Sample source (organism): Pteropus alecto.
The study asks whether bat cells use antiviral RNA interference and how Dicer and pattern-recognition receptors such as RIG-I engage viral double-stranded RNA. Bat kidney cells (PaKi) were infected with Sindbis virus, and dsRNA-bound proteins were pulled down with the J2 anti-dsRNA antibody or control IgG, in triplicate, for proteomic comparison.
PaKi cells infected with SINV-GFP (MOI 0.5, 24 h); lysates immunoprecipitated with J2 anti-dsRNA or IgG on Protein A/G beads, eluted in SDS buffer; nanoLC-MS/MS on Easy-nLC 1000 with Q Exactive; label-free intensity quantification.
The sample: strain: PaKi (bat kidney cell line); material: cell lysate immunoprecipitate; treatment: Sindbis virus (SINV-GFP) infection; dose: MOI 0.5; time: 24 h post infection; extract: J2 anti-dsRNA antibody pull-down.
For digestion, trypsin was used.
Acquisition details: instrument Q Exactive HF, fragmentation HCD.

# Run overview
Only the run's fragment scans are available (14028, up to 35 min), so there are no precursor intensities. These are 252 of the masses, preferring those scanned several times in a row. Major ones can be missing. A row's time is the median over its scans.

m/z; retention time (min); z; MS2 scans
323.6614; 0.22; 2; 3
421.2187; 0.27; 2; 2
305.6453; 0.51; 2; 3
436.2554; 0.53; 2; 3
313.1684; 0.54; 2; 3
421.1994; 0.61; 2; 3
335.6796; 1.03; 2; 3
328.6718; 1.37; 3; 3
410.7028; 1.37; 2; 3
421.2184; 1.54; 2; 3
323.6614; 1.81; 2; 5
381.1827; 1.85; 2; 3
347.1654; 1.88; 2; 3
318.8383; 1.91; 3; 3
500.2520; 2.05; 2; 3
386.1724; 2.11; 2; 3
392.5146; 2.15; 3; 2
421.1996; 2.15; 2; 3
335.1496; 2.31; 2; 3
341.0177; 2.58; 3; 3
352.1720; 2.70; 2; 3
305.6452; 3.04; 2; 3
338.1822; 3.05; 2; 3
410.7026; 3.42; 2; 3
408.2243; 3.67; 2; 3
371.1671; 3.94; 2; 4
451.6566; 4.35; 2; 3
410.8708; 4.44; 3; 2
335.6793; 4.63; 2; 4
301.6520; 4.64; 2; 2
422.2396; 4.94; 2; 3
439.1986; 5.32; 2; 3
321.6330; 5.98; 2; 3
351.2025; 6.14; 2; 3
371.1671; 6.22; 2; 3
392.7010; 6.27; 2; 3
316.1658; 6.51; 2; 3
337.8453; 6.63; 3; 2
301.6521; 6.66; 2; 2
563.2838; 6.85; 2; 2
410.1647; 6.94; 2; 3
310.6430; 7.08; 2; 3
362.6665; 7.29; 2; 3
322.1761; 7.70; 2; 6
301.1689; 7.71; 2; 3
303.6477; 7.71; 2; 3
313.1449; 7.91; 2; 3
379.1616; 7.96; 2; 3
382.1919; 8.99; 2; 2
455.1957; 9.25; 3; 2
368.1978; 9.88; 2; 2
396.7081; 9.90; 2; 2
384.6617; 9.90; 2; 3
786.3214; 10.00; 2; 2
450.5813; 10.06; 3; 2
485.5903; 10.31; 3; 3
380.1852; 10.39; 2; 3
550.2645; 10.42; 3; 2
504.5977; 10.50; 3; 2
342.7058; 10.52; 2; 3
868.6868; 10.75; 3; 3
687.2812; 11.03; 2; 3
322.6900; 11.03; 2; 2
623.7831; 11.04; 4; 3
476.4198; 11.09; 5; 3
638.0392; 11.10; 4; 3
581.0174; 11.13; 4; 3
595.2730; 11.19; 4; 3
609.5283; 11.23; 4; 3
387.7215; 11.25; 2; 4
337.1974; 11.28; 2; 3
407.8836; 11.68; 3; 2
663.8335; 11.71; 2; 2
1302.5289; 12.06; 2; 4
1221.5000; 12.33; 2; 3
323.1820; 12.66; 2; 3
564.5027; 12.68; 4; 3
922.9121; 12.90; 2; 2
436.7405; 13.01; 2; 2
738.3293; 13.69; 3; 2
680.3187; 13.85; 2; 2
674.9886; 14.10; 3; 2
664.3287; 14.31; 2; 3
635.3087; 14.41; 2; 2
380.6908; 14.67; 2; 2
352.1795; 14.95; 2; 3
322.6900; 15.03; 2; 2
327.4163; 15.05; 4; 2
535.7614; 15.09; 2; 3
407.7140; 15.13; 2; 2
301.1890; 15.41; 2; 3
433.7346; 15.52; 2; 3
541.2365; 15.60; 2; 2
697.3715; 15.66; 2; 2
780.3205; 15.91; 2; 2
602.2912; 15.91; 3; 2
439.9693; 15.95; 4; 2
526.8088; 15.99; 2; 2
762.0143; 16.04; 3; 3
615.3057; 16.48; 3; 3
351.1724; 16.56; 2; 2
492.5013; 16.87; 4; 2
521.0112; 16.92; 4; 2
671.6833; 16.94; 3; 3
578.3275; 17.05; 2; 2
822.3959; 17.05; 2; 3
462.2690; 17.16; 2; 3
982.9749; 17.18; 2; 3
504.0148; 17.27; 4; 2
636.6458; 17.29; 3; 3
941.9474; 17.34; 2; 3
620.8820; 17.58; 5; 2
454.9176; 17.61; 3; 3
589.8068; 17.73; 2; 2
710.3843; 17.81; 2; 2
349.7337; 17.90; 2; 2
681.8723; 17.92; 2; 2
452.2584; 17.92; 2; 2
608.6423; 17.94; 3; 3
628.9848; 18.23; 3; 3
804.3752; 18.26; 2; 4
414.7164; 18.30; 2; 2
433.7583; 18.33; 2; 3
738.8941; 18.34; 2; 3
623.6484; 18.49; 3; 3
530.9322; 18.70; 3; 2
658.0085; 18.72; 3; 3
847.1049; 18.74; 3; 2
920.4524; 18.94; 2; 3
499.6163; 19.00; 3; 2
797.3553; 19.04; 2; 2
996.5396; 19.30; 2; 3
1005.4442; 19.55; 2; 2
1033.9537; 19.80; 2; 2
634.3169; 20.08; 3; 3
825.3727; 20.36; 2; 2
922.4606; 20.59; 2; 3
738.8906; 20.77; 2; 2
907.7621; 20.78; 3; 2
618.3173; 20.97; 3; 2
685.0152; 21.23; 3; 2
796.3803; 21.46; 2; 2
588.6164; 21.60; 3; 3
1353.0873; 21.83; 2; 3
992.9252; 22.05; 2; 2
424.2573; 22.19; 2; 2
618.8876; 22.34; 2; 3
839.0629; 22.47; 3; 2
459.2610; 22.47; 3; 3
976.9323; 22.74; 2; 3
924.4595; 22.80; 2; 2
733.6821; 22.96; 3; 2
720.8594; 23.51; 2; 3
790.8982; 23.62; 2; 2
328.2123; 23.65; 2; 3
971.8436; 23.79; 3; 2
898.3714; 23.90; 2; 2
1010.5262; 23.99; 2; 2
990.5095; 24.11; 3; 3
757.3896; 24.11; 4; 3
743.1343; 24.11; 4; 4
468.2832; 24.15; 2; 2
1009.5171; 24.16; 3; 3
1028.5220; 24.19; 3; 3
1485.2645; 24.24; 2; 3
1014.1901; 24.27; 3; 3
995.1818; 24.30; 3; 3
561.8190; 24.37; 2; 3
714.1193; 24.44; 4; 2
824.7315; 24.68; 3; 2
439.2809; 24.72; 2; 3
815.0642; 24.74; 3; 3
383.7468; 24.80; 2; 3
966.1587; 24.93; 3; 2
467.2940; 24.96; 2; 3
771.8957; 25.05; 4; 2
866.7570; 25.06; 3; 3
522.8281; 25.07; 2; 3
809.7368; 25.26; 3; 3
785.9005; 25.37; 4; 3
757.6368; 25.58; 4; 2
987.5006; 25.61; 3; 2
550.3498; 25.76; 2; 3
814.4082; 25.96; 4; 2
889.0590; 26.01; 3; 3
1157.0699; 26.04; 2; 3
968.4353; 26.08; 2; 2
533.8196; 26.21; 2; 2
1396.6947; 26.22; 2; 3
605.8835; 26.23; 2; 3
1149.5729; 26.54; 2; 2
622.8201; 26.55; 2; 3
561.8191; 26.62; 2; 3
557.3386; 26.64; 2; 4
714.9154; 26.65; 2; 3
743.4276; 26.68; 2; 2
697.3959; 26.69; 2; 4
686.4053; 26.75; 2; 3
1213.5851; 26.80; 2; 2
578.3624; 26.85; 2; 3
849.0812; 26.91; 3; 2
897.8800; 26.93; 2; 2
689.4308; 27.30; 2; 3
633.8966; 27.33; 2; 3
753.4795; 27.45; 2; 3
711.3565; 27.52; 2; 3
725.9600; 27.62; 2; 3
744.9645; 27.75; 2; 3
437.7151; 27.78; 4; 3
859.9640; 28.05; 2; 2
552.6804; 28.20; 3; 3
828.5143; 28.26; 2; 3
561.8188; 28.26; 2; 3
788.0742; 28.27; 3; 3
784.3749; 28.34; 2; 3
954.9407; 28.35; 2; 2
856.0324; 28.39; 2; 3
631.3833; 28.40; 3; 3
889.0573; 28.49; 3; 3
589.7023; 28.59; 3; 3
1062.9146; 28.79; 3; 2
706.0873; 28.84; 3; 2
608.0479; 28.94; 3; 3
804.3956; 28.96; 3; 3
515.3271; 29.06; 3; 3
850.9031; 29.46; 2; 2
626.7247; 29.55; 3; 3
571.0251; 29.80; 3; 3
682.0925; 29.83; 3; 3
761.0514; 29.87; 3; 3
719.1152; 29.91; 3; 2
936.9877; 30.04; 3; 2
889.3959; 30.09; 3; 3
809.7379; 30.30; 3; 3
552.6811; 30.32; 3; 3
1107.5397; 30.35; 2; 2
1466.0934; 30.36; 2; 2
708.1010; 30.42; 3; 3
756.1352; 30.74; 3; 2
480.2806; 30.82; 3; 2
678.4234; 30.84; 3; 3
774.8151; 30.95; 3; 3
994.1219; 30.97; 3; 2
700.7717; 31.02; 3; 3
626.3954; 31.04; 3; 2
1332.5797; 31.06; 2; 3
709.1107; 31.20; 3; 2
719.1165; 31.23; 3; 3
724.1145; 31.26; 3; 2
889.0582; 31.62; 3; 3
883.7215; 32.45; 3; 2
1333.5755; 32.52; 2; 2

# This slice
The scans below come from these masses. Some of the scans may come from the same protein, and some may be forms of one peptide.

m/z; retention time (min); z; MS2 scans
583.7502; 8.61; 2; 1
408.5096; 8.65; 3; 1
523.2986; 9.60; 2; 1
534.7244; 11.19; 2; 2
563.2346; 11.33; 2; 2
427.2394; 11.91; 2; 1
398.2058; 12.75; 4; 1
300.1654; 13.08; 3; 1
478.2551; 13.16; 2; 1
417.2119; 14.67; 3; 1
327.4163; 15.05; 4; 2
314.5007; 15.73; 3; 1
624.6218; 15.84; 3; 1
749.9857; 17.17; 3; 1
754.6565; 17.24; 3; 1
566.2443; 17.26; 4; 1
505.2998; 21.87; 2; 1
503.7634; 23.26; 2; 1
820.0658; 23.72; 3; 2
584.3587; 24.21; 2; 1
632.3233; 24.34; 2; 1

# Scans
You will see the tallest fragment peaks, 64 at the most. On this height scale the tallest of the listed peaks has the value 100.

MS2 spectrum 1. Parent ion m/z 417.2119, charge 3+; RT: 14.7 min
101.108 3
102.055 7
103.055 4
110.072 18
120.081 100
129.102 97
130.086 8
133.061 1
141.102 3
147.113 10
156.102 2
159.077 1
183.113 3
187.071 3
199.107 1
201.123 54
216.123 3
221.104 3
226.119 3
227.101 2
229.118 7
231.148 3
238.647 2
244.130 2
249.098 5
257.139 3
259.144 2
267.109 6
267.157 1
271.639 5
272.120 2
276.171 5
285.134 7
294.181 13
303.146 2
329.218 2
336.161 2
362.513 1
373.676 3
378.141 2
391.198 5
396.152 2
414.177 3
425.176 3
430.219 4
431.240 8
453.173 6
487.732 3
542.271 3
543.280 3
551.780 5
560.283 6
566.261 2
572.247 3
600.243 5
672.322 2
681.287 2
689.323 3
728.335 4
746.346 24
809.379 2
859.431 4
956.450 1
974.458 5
Fragment assignments: {"y1 +K": 147.11, "y2 +F": 294.18, "y3 +H": 431.24, "y3++": 216.12, "y4 +E": 560.28, "y5 +E": 689.32, "y6 +G": 746.35, "y6++": 373.68, "y7 +L": 859.43, "y7++": 430.22, "y8 +D": 974.46, "y8++": 487.73, "y9++ +K": 551.78, "b2 +FK": 276.17, "b3 +D": 391.20, "b8": 956.45, "y1-H2O": 129.10, "y1-NH3": 130.09, "y4-H2O": 542.27, "y4-H2O++": 271.64, "y5-H2O++": 336.16, "y6-H2O": 728.34, "b2-NH3": 259.14, "b4-NH3++": 244.13, "internal GE-CO": 159.08, "internal GE": 187.07, "internal DL-CO": 201.12, "internal DL": 229.12, "internal EH-H2O": 249.10, "internal HF-CO": 257.14, "internal EH": 267.11, "internal HF": 285.13, "internal EEH-H2O": 378.14, "internal EEH": 396.15, "internal EHF": 414.18, "internal GEEH": 453.17, "K immonium": 101.11, "E immonium": 102.06, "H immonium": 110.07, "F immonium": 120.08}
Putative peptide: FKDLGEEHFK [99%]
Protein: Albumin (ALB, P02769, Bos taurus), a common contaminant

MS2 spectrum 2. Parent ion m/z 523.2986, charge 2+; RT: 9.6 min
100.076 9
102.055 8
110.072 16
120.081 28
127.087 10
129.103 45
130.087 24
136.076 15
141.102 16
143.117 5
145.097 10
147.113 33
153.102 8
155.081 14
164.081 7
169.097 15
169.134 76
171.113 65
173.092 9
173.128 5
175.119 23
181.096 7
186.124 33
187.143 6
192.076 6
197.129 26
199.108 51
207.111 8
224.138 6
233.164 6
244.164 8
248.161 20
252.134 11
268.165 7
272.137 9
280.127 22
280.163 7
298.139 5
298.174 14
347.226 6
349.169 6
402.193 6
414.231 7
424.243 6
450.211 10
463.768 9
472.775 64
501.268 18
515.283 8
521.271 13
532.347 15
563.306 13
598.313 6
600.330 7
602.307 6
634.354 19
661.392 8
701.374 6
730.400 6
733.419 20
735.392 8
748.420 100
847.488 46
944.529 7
Fragment assignments: {"y1 +K": 147.11, "y2 +T": 248.16, "y3 +V": 347.23, "y4 +K(cam)": 532.35, "y5 +E": 661.39, "y6 +S": 748.42, "y7 +V": 847.49, "y7++": 424.24, "y8++ +P": 472.78, "b2 +TP": 199.11, "b3 +V": 298.17, "y1-H2O": 129.10, "y1-NH3": 130.09, "y8-H2O++": 463.77, "b2-H2O": 181.10, "b3-H2O": 280.16, "a2": 171.11, "internal PV-CO": 169.13, "internal PV": 197.13, "internal VSEK(cam)": 501.27, "internal EK(cam)VT": 515.28, "E immonium": 102.06}
Putative peptide: TPVSEK(cam)VTK [70%]
Protein: Albumin (ALB, P02769, Bos taurus), a common contaminant, if the peptide is right

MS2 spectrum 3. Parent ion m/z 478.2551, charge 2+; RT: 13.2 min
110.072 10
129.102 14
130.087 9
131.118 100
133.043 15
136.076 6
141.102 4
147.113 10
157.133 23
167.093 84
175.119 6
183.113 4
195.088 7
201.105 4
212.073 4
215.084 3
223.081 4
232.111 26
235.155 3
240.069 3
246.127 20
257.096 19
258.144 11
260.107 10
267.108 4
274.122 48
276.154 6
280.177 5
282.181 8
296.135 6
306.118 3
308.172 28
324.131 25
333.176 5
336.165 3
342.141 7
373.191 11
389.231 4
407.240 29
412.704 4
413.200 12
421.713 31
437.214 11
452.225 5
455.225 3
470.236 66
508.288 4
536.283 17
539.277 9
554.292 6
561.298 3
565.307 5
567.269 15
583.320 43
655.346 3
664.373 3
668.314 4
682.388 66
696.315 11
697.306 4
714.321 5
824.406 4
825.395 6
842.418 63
Fragment assignments: {"y1 +K": 147.11, "y2 +E": 276.15, "y3 +H(cam)": 470.24, "y4 +L": 583.32, "y5 +V": 682.39, "y6 +C(cam)": 842.42, "y6++": 421.71, "b2 +LC(cam)": 274.12, "b3 +V": 373.19, "y1-H2O": 129.10, "y1-NH3": 130.09, "y2-H2O": 258.14, "y3-H2O": 452.23, "y4-H2O": 565.31, "y5-H2O": 664.37, "y6-H2O": 824.41, "y6-NH3": 825.40, "y6-H2O++": 412.70, "y6-NH3++": 413.20, "a2": 246.13, "internal C(cam)V-CO": 232.11, "internal C(cam)V": 260.11, "internal LH(cam)-CO": 280.18, "internal H(cam)E-CO": 296.14, "internal H(cam)E-H2O": 306.12, "internal LH(cam)": 308.17, "internal H(cam)E": 324.13, "internal VLH(cam)": 407.24, "internal LH(cam)E": 437.21, "internal VLH(cam)E": 536.28, "internal C(cam)VLH(cam)": 567.27, "H immonium": 110.07, "C(cam) immonium": 133.04}
Putative peptide: LC(cam)VLH(cam)EK [75%]
Protein: Albumin (ALB, P02769, Bos taurus), a common contaminant, if the peptide is right

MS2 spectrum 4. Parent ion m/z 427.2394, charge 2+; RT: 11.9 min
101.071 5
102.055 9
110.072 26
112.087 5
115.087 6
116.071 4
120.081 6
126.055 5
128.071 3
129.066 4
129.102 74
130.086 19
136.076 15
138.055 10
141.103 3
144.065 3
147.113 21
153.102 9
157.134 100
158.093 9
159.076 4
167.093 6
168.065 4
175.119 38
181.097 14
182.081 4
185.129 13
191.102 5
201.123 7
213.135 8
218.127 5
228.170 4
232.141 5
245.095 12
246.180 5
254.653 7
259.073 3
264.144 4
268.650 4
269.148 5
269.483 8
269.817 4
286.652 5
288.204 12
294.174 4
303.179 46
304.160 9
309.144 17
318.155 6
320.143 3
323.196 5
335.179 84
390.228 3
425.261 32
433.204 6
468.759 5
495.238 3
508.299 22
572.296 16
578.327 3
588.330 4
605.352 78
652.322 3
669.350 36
Fragment assignments: {"y1 +R": 175.12, "y2 +I": 288.20, "y3 +H": 425.26, "y4 +M(ox)": 572.30, "y4++": 286.65, "y5 +P": 669.35, "y5++": 335.18, "b2 +AL": 185.13, "y1-NH3": 158.09, "y4-CH4SO": 508.30, "y4-CH4SO++": 254.65, "y5-CH4SO": 605.35, "y5-NH3": 652.32, "y5-CH4SO++": 303.18, "a2": 157.13, "internal PM(ox)": 245.10, "internal LPM(ox)H": 495.24, "H immonium": 110.07, "R-NH3 immonium": 112.09}
Putative peptide: ALPM(ox)HIR [85%]
Protein: Beta-lactoglobulin (LGB, P02754, Bos taurus), a common contaminant

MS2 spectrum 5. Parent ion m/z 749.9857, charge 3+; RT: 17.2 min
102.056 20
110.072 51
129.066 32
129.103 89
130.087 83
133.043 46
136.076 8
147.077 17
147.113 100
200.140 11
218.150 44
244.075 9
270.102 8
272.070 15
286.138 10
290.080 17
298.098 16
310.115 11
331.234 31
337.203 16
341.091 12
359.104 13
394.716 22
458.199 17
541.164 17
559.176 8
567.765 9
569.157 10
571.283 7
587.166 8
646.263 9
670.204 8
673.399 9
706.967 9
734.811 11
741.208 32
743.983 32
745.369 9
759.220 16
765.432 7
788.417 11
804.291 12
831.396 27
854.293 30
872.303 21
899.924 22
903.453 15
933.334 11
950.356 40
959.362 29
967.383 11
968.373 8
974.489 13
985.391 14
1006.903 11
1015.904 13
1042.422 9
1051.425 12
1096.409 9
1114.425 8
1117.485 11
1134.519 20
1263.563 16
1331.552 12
Fragment assignments: {"y1 +K": 147.11, "y2 +A": 218.15, "y3 +L": 331.23, "y6 +RAD": 673.40, "y6++": 337.20, "y7++ +D": 394.72, "y8 +D": 903.45, "y9 +A": 974.49, "y10 +C(cam)": 1134.52, "y10++": 567.77, "y11 +E": 1263.56, "y13++ +LL": 745.37, "y15++ +GD": 831.40, "y16++ +H": 899.92, "y18+++ +C(cam)C(cam)": 706.97, "b2 +EC(cam)": 290.08, "b4 +C(cam)H": 587.17, "b6 +GD": 759.22, "b7 +L": 872.30, "b8 +L": 985.39, "b9 +E": 1114.43, "b16++": 959.36, "b17++ +L": 1015.90, "b18++ +A": 1051.43, "y1-H2O": 129.10, "y1-NH3": 130.09, "y2-H2O": 200.14, "y10-NH3": 1117.49, "b2-H2O": 272.07, "b4-H2O": 569.16, "b6-H2O": 741.21, "b7-H2O": 854.29, "b8-H2O": 967.38, "b9-H2O": 1096.41, "b16-H2O++": 950.36, "b17-H2O++": 1006.90, "b18-H2O++": 1042.42, "a1": 102.06, "a4": 559.18, "parent-H2O+++": 743.98, "internal C(cam)H-CO": 270.10, "internal GDL": 286.14, "internal C(cam)H": 298.10, "internal HGD": 310.12, "internal ADDR": 458.20, "H immonium": 110.07, "C(cam) immonium": 133.04}
Putative peptide: EC(cam)C(cam)HGDLLEC(cam)ADDRADLAK [99%]
Protein: Albumin (ALB, P02769, Bos taurus), a common contaminant

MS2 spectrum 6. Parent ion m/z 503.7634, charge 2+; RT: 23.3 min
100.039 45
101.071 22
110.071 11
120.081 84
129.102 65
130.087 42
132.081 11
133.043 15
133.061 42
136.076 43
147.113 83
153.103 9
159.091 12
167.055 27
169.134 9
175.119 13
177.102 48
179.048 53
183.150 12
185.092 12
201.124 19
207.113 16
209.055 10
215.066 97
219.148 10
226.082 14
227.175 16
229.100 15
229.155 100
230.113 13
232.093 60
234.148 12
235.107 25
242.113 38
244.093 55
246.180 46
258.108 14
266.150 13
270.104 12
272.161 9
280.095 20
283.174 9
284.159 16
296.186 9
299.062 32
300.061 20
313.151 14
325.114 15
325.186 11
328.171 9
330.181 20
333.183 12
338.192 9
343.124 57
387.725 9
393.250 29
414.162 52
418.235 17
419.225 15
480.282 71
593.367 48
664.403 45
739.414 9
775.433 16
Fragment assignments: {"y1 +K": 147.11, "y2 +V": 246.18, "y3 +F": 393.25, "y4 +S": 480.28, "y5 +L": 593.37, "y6 +A": 664.40, "b1 +(ac)-G": 100.04, "b2 +D": 215.07, "b3 +Q": 343.12, "b4 +A": 414.16, "y1-H2O": 129.10, "y1-NH3": 130.09, "y2-NH3": 229.16, "y7-NH3": 775.43, "y7-H2O++": 387.73, "b3-H2O": 325.11, "internal LS": 201.12, "internal SF-CO": 207.11, "internal SF": 235.11, "internal DQ": 244.09, "internal ALS": 272.16, "Q immonium": 101.07, "F immonium": 120.08}
Putative peptide: (ac)-GDQALSFVK [99%]
Protein: ADP/ATP translocase (PAL_GLEAN10021663, L5KBC2)

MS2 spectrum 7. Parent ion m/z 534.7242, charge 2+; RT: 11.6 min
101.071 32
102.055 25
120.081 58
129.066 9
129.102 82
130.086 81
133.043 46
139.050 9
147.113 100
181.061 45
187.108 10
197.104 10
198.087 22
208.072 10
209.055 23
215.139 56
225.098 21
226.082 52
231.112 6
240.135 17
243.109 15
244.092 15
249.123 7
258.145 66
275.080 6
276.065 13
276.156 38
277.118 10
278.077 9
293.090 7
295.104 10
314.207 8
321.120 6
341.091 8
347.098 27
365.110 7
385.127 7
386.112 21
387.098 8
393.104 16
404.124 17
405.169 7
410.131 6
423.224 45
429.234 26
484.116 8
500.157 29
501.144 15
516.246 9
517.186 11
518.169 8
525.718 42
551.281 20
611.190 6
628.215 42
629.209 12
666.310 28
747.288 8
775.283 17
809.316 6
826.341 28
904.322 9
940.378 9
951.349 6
Fragment assignments: {"y1 +K": 147.11, "y2 +E": 276.16, "y3 +F": 423.22, "y4 +Q": 551.28, "y5 +D": 666.31, "y6 +C(cam)": 826.34, "y7 +N": 940.38, "b2 +QN": 243.11, "b4 +C(cam)D": 518.17, "y1-H2O": 129.10, "y1-NH3": 130.09, "y2-H2O": 258.15, "y6-NH3": 809.32, "b2-H2O": 225.10, "b2-NH3": 226.08, "b3-H2O": 385.13, "b3-NH3": 386.11, "b4-H2O": 500.16, "b4-NH3": 501.14, "b5-H2O": 628.22, "b6-H2O": 775.28, "b7-H2O": 904.32, "a1": 101.07, "parent-H2O++": 525.72, "internal DQ": 244.09, "internal FE-CO": 249.12, "internal NC(cam)": 275.08, "internal C(cam)D": 276.07, "internal FE": 277.12, "internal C(cam)DQ": 404.12, "E immonium": 102.06, "F immonium": 120.08, "C(cam) immonium": 133.04}
Putative peptide: QNC(cam)DQFEK [99%]
Protein: Albumin (ALB, P02769, Bos taurus), a common contaminant

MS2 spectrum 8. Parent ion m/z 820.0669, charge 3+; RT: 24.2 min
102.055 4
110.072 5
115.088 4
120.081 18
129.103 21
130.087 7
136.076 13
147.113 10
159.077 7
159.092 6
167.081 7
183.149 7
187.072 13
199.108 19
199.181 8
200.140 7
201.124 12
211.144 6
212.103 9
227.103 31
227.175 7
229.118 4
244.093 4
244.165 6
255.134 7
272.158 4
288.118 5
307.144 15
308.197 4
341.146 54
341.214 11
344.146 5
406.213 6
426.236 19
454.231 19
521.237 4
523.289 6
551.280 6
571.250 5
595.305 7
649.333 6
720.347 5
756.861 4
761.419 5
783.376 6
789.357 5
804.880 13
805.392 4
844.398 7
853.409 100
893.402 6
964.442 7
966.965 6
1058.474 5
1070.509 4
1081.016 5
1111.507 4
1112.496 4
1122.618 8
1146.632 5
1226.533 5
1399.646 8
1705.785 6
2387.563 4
Fragment assignments: {"y1 +K": 147.11, "y2 +C(cam)": 307.14, "y3 +V": 406.21, "y4 +D": 521.24, "y5 +K": 649.33, "y7 +ED": 893.40, "y8 +A": 964.44, "y9 +F": 1111.51, "y10 +D": 1226.53, "y14++": 804.88, "y15 +P": 1705.79, "y15++": 853.41, "y17++ +NL": 966.97, "y19+++ +PE": 720.35, "b2 +DA": 187.07, "y1-H2O": 129.10, "y1-NH3": 130.09, "y15-H2O++": 844.40, "a2": 159.08, "a3": 272.16, "internal TAD": 288.12, "internal LPP": 308.20, "internal PEN": 341.15, "internal IPEN": 454.23, "internal PENLP": 551.28, "internal PPLTAD": 595.31, "E immonium": 102.06, "F immonium": 120.08}
Putative peptide: DAIPENLPPLTADFAEDKDVC(cam)K [99%]
Protein: Albumin (ALB, P02769, Bos taurus), a common contaminant

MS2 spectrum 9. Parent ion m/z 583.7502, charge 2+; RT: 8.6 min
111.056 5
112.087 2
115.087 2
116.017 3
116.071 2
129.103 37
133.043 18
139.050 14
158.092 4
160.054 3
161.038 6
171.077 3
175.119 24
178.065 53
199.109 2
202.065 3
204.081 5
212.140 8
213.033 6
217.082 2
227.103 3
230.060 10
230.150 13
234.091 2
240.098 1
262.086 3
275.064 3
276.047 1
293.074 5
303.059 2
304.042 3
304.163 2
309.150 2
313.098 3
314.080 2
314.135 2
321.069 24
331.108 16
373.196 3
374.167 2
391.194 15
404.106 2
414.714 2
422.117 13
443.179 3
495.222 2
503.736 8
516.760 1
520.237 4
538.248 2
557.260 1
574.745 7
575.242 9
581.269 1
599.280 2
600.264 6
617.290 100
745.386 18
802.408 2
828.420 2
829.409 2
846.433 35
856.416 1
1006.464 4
Fragment assignments: {"y1 +R": 175.12, "y2 +E": 304.16, "y3 +S": 391.19, "y4 +E": 520.24, "y5 +P": 617.29, "y5++": 309.15, "y6 +K": 745.39, "y6++": 373.20, "y7 +T": 846.43, "y8 +C(cam)": 1006.46, "y8++": 503.74, "b2 +C(cam)C(cam)": 321.07, "b3 +T": 422.12, "y1-NH3": 158.09, "y3-NH3": 374.17, "y5-H2O": 599.28, "y5-NH3": 600.26, "y7-H2O": 828.42, "y7-NH3": 829.41, "y7-H2O++": 414.71, "y8-NH3++": 495.22, "b2-H2O": 303.06, "b3-H2O": 404.11, "a1": 133.04, "a2": 293.07, "parent-H2O++": 574.75, "parent-NH3++": 575.24, "internal PE-CO": 199.11, "internal TK-H2O": 212.14, "internal ES": 217.08, "internal PE": 227.10, "internal TK": 230.15, "internal C(cam)T-CO": 234.09, "internal C(cam)T": 262.09, "internal PES": 314.14, "internal PESE": 443.18, "R-NH3 immonium": 112.09}
Putative peptide: C(cam)C(cam)TKPESER [99%]
Protein: Albumin (ALB, P02769, Bos taurus), a common contaminant

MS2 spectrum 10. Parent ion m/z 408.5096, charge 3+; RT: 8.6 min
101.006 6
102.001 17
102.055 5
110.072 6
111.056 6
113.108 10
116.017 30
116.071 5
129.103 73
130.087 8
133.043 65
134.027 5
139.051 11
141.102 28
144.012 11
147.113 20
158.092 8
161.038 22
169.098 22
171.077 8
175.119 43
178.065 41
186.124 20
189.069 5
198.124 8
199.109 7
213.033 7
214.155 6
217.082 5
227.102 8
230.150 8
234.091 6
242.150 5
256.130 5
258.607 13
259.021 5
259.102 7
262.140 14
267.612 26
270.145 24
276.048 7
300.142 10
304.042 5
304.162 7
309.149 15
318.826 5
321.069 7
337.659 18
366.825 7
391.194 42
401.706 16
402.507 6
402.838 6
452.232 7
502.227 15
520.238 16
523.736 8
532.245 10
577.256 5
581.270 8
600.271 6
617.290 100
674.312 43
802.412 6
Compared with scan 9, the neutral mass is about 57.02 Da heavier. Shared peaks include that scan's b2, y1, y2, y3, y4, y5 and y5++. Moved by the same mass, divided by the ion's charge: that scan's y6 to 802.41, y6++ to 401.71, y8++ to 532.25.
Fragment assignments: {"y1 +R": 175.12, "y2 +E": 304.16, "y3 +S": 391.19, "y4 +E": 520.24, "y5 +P": 617.29, "y5++": 309.15, "y6 +K(cam)": 802.41, "y6++": 401.71, "y7++ +T": 452.23, "y8++ +C(cam)": 532.25, "b2 +C(cam)C(cam)": 321.07, "y1-NH3": 158.09, "y4-H2O": 502.23, "y5-NH3": 600.27, "y5-H2O++": 300.14, "y8-NH3++": 523.74, "a1": 133.04, "parent-H2O+++": 402.51, "parent-NH3+++": 402.84, "E immonium": 102.06}
Putative peptide: C(cam)C(cam)TK(cam)PESER [70%]
Protein: Albumin (ALB, P02769, Bos taurus), a common contaminant, if the peptide is right

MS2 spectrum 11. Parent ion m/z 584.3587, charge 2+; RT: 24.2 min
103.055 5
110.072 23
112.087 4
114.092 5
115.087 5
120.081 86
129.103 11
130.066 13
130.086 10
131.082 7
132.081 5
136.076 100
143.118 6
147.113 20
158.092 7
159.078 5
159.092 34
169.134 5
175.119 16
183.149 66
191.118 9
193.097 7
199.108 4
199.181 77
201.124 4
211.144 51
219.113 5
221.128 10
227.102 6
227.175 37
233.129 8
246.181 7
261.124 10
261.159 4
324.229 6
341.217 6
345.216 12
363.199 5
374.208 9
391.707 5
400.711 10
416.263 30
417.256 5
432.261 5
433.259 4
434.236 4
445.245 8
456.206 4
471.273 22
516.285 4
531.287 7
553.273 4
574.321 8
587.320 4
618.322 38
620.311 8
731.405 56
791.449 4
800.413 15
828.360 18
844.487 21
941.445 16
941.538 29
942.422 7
Fragment assignments: {"y1 +R": 175.12, "y4 +AGL": 416.26, "y5 +D": 531.29, "y6 +S": 618.32, "y7 +I": 731.41, "y8 +L": 844.49, "y9 +P": 941.54, "y9++": 471.27, "b2 +II": 227.18, "b3 +P": 324.23, "y1-NH3": 158.09, "a2": 199.18, "R-NH3 immonium": 112.09}
Putative peptide: IIPLISDAGLR [99%]
Protein: LETM1 domain-containing protein 1 (PAL_GLEAN10005130, L5L6Y7)

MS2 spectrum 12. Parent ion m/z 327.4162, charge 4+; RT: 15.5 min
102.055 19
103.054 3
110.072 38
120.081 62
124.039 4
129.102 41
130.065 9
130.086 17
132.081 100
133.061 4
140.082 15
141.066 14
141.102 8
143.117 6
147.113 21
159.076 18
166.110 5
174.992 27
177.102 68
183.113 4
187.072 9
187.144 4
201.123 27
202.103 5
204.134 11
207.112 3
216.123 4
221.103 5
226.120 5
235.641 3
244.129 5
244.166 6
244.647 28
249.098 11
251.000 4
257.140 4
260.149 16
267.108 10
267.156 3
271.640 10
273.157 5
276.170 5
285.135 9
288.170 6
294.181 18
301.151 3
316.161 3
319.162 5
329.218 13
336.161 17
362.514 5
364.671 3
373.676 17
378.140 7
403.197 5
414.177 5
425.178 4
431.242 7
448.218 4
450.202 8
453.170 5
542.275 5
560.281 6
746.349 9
Compared with scan 1, the neutral mass is about 57.02 Da heavier. Shared peaks include that scan's y1, y2, y3, y3++, y4, y6 and y6++. Shifted by that mass: that scan's b3 to 448.22.
Fragment assignments: {"y1 +K": 147.11, "y2 +F": 294.18, "y3 +H": 431.24, "y3++": 216.12, "y4 +E": 560.28, "y6 +GE": 746.35, "y6++": 373.68, "b3 +(cam)-FKD": 448.22, "y1-H2O": 129.10, "y1-NH3": 130.09, "y2-H2O": 276.17, "y4-H2O": 542.28, "y4-H2O++": 271.64, "y5-H2O++": 336.16, "y6-H2O++": 364.67, "b5-NH3++": 301.15, "a1": 177.10, "internal EHF": 414.18, "internal GEEH": 453.17, "E immonium": 102.06, "H immonium": 110.07, "F immonium": 120.08}
Putative peptide: (cam)-FKDLGEEHFK [65%]
Protein: Albumin (ALB, P02769, Bos taurus), a common contaminant, if the peptide is right

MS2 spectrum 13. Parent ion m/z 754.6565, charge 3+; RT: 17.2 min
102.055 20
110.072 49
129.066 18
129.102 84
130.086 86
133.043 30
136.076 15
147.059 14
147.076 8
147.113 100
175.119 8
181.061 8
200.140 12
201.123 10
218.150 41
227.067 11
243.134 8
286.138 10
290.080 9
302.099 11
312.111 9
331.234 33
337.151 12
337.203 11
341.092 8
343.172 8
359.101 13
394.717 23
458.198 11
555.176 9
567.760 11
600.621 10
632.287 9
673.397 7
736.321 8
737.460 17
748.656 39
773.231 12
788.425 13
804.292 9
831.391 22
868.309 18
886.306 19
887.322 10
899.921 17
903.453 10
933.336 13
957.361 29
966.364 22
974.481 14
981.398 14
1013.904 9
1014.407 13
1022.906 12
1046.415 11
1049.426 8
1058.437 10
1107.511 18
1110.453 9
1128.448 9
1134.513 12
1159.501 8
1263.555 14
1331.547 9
Compared with scan 5, the neutral mass is about 14.01 Da heavier. Shared peaks include that scan's y7++, y8, y9, y10, y10++, y11, y15++ and y16++. Moved by the same mass, divided by the ion's charge: scan 5's b6 to 773.23, b7 to 886.31, b9 to 1128.45, b16++ to 966.36, b17++ to 1022.91.
Fragment assignments: {"y1 +K": 147.11, "y2 +A": 218.15, "y3 +L": 331.23, "y6 +RAD": 673.40, "y6++": 337.20, "y7 +D": 788.43, "y7++": 394.72, "y8 +D": 903.45, "y9 +A": 974.48, "y10 +C(cam)": 1134.51, "y10++": 567.76, "y11 +E": 1263.56, "y11++": 632.29, "y15++": 831.39, "y16++ +H": 899.92, "b2 +EC(cam)": 290.08, "b6": 773.23, "b7 +L": 886.31, "b9 +LE": 1128.45, "b16++": 966.36, "b17++ +L": 1022.91, "b18++ +A": 1058.44, "y1-H2O": 129.10, "y1-NH3": 130.09, "y2-H2O": 200.14, "y2-NH3": 201.12, "b7-H2O": 868.31, "b8-H2O": 981.40, "b16-H2O++": 957.36, "b17-H2O++": 1013.90, "b17-NH3++": 1014.41, "b18-H2O++": 1049.43, "a1": 102.06, "parent-H2O+++": 748.66, "internal LE": 243.13, "internal GDL": 286.14, "internal ADD": 302.10, "internal C(pam)H": 312.11, "internal DRA": 343.17, "internal ADDR": 458.20, "H immonium": 110.07, "C(cam) immonium": 133.04}
Putative peptide: EC(cam)C(pam)HGDLLEC(cam)ADDRADLAK [90%]
Protein: Albumin (ALB, P02769, Bos taurus), a common contaminant

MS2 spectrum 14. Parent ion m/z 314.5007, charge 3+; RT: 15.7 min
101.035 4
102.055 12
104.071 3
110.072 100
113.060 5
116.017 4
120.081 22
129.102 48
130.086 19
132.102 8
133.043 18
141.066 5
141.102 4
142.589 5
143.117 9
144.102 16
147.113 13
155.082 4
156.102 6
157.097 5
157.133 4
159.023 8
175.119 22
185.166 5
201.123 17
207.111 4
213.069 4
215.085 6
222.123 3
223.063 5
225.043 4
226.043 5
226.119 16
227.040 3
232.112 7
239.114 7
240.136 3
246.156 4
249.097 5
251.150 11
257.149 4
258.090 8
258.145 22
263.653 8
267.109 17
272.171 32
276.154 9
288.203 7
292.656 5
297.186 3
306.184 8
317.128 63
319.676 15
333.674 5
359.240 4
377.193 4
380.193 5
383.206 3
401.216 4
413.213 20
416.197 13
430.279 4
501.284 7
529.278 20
Fragment assignments: {"y1 +K": 147.11, "y2 +E": 276.15, "y3 +H": 413.21, "y3++": 207.11, "y4++ +L": 263.65, "b1 +(carb)-L": 157.10, "b2 +C(cam)": 317.13, "b3 +V": 416.20, "b4 +L": 529.28, "b5++ +H": 333.67, "y1-NH3": 130.09, "y2-H2O": 258.15, "a1": 129.10, "a4": 501.28, "internal HE-CO": 239.11, "internal HE-H2O": 249.10, "internal LH": 251.15, "internal HE": 267.11, "internal LHE": 380.19, "E immonium": 102.06, "H immonium": 110.07, "C(cam) immonium": 133.04}
Putative peptide: (carb)-LC(cam)VLHEK [90%]
Protein: Albumin (ALB, P02769, Bos taurus), a common contaminant

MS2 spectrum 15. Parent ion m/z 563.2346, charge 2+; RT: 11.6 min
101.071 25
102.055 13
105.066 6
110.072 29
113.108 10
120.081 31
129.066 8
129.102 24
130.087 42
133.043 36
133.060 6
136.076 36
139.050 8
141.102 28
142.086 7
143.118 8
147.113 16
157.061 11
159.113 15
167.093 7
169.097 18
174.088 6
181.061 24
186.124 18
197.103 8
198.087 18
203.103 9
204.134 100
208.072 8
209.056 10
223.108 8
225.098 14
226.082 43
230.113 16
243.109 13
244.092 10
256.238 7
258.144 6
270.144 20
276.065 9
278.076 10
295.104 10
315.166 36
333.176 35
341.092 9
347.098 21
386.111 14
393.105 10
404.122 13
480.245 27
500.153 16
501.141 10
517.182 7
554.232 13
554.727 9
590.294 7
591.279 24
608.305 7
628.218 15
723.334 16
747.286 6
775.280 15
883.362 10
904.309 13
Compared with scan 7, this peptide measures about 57.02 Da heavier. Shared peaks include that scan's b2 and y1. Moved by the same mass: that scan's y2 to 333.18, y3 to 480.25, y4 to 608.31, y5 to 723.33, y6 to 883.36.
Fragment assignments: {"y1 +K": 147.11, "y2 +E(cam)": 333.18, "y3 +F": 480.25, "y4 +Q": 608.31, "y5 +D": 723.33, "y6 +C(cam)": 883.36, "b2 +QN": 243.11, "y1-H2O": 129.10, "y1-NH3": 130.09, "y2-H2O": 315.17, "y4-H2O": 590.29, "y4-NH3": 591.28, "b2-H2O": 225.10, "b2-NH3": 226.08, "b3-NH3": 386.11, "b4-H2O": 500.15, "b4-NH3": 501.14, "b5-H2O": 628.22, "b6-H2O": 775.28, "a1": 101.07, "parent-H2O++": 554.23, "parent-NH3++": 554.73, "internal DQ": 244.09, "internal C(cam)D": 276.07, "internal C(cam)DQ": 404.12, "F immonium": 120.08, "C(cam) immonium": 133.04}
Putative peptide: QNC(cam)DQFE(cam)K [75%]
Protein: Albumin (ALB, P02769, Bos taurus), a common contaminant, if the peptide is right

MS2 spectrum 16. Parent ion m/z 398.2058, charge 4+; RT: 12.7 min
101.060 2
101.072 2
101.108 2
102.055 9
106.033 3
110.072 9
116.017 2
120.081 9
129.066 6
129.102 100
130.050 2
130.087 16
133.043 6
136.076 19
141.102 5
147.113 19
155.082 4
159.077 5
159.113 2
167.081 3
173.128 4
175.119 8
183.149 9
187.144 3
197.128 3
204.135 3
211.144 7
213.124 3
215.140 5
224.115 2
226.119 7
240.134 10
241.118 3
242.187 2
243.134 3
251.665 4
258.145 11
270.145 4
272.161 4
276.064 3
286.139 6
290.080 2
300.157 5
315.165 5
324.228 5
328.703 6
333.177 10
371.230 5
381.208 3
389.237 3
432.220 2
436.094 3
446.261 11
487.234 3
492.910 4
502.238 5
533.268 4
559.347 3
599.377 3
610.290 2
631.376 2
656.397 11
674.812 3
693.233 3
Fragment assignments: {"y1 +K": 147.11, "y2 +E(cam)": 333.18, "y3 +L": 446.26, "y4 +L": 559.35, "y5 +P": 656.40, "y5++": 328.70, "y9++": 610.29, "y10++ +E": 674.81, "y11+++ +K": 492.91, "b2 +LK": 242.19, "b3 +E": 371.23, "y1-H2O": 129.10, "y1-NH3": 130.09, "y2-H2O": 315.17, "internal PLL": 324.23, "internal C(cam)C(cam)D": 436.09, "K immonium": 101.11, "E immonium": 102.06, "C(cam) immonium": 133.04}
Putative peptide: LKEC(cam)C(cam)DKPLLE(cam)K [75%]
Protein: Albumin (ALB, P02769, Bos taurus), a common contaminant, if the peptide is right

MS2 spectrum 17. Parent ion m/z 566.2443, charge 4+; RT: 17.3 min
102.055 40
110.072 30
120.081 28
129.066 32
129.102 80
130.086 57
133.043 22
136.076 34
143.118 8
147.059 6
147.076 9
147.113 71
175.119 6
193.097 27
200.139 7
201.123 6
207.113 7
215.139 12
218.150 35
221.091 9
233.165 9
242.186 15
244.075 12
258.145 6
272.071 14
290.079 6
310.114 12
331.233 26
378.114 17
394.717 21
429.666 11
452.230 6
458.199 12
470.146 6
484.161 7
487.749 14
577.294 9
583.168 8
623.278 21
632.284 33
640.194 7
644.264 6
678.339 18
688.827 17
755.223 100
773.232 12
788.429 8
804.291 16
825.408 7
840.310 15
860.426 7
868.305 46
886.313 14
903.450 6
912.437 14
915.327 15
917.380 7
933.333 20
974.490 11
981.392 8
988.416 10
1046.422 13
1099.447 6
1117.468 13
Same neutral mass as scan 13, at another charge and at about the same time. Recurring here: that scan's y1, y2, y3, y7, y7++, y8, y9 and y11++.
Fragment assignments: {"y1 +K": 147.11, "y2 +A": 218.15, "y3 +L": 331.23, "y7": 788.43, "y7++": 394.72, "y8 +D": 903.45, "y8++": 452.23, "y9 +A": 974.49, "y9++": 487.75, "y11++ +EC(cam)": 632.28, "y12++ +L": 688.83, "b2 +EC(cam)": 290.08, "b6": 773.23, "b7 +L": 886.31, "y1-H2O": 129.10, "y1-NH3": 130.09, "y2-H2O": 200.14, "y2-NH3": 201.12, "y11-H2O++": 623.28, "b2-H2O": 272.07, "b4-H2O": 583.17, "b5-H2O": 640.19, "b6-H2O": 755.22, "b6-H2O++": 378.11, "b7-H2O": 868.31, "b8-H2O": 981.39, "a1": 102.06, "internal HGD": 310.11, "internal ADDR": 458.20, "internal C(pam)HGD": 484.16, "H immonium": 110.07, "C(cam) immonium": 133.04}
Putative peptide: EC(cam)C(pam)HGDLLEC(cam)ADDRADLAK [70%]
Protein: Albumin (ALB, P02769, Bos taurus), a common contaminant, if the peptide is right

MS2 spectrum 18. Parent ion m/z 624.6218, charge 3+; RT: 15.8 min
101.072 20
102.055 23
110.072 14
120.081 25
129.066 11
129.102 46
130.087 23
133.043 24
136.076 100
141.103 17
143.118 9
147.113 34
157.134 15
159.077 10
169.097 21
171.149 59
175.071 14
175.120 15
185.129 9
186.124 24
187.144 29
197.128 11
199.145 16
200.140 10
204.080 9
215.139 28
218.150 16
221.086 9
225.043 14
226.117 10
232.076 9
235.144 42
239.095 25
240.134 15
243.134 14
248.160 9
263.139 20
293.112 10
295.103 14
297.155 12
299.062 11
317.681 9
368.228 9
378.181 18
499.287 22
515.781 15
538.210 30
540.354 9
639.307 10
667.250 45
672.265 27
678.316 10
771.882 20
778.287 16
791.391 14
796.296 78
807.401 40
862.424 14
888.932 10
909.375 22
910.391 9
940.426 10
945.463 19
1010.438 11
Fragment assignments: {"y1 +K": 147.11, "y2 +A": 218.15, "y3 +C(cam)": 378.18, "y4 +C(cam)": 538.21, "y5 +E": 667.25, "y6 +E": 796.30, "y7 +L": 909.38, "y8 +T": 1010.44, "b2 +LA": 185.13, "b4 +KE(cam)": 499.29, "b6 +YE": 791.39, "b7 +A": 862.42, "y1-H2O": 129.10, "y1-NH3": 130.09, "y2-H2O": 200.14, "y6-H2O": 778.29, "b8-H2O": 945.46, "a2": 157.13, "E immonium": 102.06, "C(cam) immonium": 133.04, "Y immonium": 136.08}
Putative peptide: LAKE(cam)YEATLEEC(cam)C(cam)AK [35%]; else LAK(cam)EYEATLEEC(cam)C(cam)AK [20%]; else (cam)-LAKEYEATLEEC(cam)C(cam)AK [15%]
The peaks do not settle the modification site.
Protein: Albumin (ALB, P02769, Bos taurus), a common contaminant, if the peptide is right

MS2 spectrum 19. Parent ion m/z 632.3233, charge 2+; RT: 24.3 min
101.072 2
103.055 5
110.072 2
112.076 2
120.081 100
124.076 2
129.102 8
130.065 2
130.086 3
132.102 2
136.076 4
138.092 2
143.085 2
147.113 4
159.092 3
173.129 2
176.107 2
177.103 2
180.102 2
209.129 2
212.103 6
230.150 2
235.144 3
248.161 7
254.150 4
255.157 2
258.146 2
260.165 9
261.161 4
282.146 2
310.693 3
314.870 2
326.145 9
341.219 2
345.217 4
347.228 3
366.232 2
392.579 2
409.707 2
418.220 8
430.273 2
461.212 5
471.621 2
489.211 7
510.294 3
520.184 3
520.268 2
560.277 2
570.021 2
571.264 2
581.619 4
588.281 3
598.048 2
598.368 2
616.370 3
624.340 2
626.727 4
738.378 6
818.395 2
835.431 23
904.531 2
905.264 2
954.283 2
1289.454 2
Fragment assignments: {"y1 +K": 147.11, "y2 +T": 248.16, "y3 +V": 347.23, "y4 +Y": 510.29, "y5 +N": 624.34, "y6 +N": 738.38, "y7 +P": 835.43, "y7++": 418.22, "b3 +(pyro)-QGL": 282.15, "y1-H2O": 129.10, "y1-NH3": 130.09, "y2-H2O": 230.15, "y7-NH3": 818.40, "y7-NH3++": 409.71, "a3": 254.15, "internal PN": 212.10, "internal LF": 261.16, "internal PNN": 326.15, "internal PNNY": 489.21, "internal PNNYV": 588.28, "Q immonium": 101.07, "F immonium": 120.08, "Y immonium": 136.08}
Putative peptide: (pyro)-QGLFPNNYVTK [99%]

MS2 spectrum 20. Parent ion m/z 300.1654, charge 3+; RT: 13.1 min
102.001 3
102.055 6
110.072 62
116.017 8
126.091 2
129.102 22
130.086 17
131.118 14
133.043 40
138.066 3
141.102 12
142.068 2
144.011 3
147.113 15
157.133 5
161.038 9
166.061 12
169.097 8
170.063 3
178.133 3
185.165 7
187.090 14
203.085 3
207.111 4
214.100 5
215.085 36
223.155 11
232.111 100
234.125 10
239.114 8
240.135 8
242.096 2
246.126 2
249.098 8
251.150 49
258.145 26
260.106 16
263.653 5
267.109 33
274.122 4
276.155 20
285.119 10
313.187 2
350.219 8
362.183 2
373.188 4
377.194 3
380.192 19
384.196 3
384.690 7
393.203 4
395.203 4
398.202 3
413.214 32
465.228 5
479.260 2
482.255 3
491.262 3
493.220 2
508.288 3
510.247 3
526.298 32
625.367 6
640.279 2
Against scan 14, the neutral mass is about 43.01 Da lighter. Shared peaks include that scan's y1, y2, y3, y3++ and y4++. Moved by the same mass: scan 14's b2 to 274.12, b3 to 373.19.
Fragment assignments: {"y1 +K": 147.11, "y2 +E": 276.16, "y3 +H": 413.21, "y3++": 207.11, "y4 +L": 526.30, "y4++": 263.65, "y5 +V": 625.37, "y5++": 313.19, "y6++ +C(cam)": 393.20, "b2 +LC(cam)": 274.12, "b3 +V": 373.19, "y1-H2O": 129.10, "y1-NH3": 130.09, "y2-H2O": 258.15, "y3-H2O": 395.20, "y4-H2O": 508.29, "y6-H2O++": 384.20, "y6-NH3++": 384.69, "a2": 246.13, "internal VLH": 350.22, "internal LHE-H2O": 362.18, "internal LHE": 380.19, "internal VLHE": 479.26, "internal C(cam)VLH": 510.25, "E immonium": 102.06, "H immonium": 110.07, "C(cam) immonium": 133.04}
Putative peptide: LC(cam)VLHEK [99%]
Protein: Albumin (ALB, P02769, Bos taurus), a common contaminant

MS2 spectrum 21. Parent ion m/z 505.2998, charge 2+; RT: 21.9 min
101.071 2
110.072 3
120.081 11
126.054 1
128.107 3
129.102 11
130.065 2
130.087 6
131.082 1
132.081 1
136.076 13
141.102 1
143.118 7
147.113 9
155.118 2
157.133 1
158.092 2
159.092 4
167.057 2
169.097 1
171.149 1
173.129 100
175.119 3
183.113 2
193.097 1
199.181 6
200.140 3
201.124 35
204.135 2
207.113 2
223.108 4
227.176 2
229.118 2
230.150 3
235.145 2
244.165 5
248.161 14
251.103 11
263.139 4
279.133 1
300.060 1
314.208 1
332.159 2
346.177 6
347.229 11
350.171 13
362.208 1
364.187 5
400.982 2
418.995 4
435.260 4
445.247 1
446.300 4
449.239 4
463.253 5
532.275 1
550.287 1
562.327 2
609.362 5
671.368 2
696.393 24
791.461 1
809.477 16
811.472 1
Fragment assignments: {"y1 +K": 147.11, "y2 +T": 248.16, "y3 +V": 347.23, "y4 +V": 446.30, "y5 +Y": 609.36, "y6 +S": 696.39, "y7 +I": 809.48, "b2 +SL": 201.12, "b3 +I": 314.21, "y1-H2O": 129.10, "y1-NH3": 130.09, "y2-H2O": 230.15, "y7-H2O": 791.46, "b2-H2O": 183.11, "a2": 173.13, "internal LI-CO": 199.18, "internal SY-CO": 223.11, "internal LI": 227.18, "internal YV-CO": 235.15, "internal SY": 251.10, "internal YV": 263.14, "internal SYV-H2O": 332.16, "internal ISY-H2O": 346.18, "internal SYV": 350.17, "internal YVV": 362.21, "internal ISY": 364.19, "internal SYVV": 449.24, "internal ISYV": 463.25, "Y immonium": 136.08}
Putative peptide: SLISYVVTK [99%]
Protein: LETM1 domain-containing protein 1 (PAL_GLEAN10005130, L5L6Y7)

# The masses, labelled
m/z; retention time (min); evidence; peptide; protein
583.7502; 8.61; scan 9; C(cam)C(cam)TKPESER; ALB of Bos taurus, a contaminant
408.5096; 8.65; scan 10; C(cam)C(cam)TK(cam)PESER (uncertain); ALB of Bos taurus, a contaminant, if the peptide is right
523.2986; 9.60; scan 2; TPVSEK(cam)VTK (uncertain); ALB of Bos taurus, a contaminant, if the peptide is right
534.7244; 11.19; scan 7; QNC(cam)DQFEK; ALB of Bos taurus, a contaminant
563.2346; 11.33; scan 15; QNC(cam)DQFE(cam)K (uncertain); ALB of Bos taurus, a contaminant, if the peptide is right
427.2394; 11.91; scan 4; ALPM(ox)HIR; LGB of Bos taurus, a contaminant
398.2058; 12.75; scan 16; LKEC(cam)C(cam)DKPLLE(cam)K (uncertain); ALB of Bos taurus, a contaminant, if the peptide is right
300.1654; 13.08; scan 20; LC(cam)VLHEK; ALB of Bos taurus, a contaminant
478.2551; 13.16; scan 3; LC(cam)VLH(cam)EK (uncertain); ALB of Bos taurus, a contaminant, if the peptide is right
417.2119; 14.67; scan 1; FKDLGEEHFK; ALB of Bos taurus, a contaminant
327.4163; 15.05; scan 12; (cam)-FKDLGEEHFK (uncertain); ALB of Bos taurus, a contaminant, if the peptide is right
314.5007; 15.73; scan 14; (carb)-LC(cam)VLHEK; ALB of Bos taurus, a contaminant
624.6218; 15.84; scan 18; LAKE(cam)YEATLEEC(cam)C(cam)AK (only a guess); ALB of Bos taurus, a contaminant, if the peptide is right
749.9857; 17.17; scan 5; EC(cam)C(cam)HGDLLEC(cam)ADDRADLAK; ALB of Bos taurus, a contaminant
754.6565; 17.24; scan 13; EC(cam)C(pam)HGDLLEC(cam)ADDRADLAK; ALB of Bos taurus, a contaminant
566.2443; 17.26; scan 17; EC(cam)C(pam)HGDLLEC(cam)ADDRADLAK (uncertain); ALB of Bos taurus, a contaminant, if the peptide is right
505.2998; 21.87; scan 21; SLISYVVTK; LETM1 domain-containing protein 1 (L5L6Y7)
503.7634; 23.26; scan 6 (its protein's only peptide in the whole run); (ac)-GDQALSFVK; ADP/ATP translocase (L5KBC2) (rests on one peptide)
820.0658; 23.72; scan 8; DAIPENLPPLTADFAEDKDVC(cam)K; ALB of Bos taurus, a contaminant
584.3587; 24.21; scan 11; IIPLISDAGLR; LETM1 domain-containing protein 1 (L5L6Y7)
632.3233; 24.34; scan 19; (pyro)-QGLFPNNYVTK; -

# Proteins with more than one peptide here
- Scans 1, 5, 7, 8, 9, 13, 14 and 20: 6 peptides of Albumin (ALB, P02769, Bos taurus), a common contaminant. These scans cover residues 35-44, 267-285, 319-340, 413-420, 460-468 and 483-489 of its 607 residues. Scans 2, 3, 10, 12, 15, 16, 17 and 18 may belong here too.
- Scans 11 and 21: 2 peptides of LETM1 domain-containing protein 1 (PAL_GLEAN10005130, L5L6Y7). These scans cover residues 55-63 and 201-211 of its 360 residues.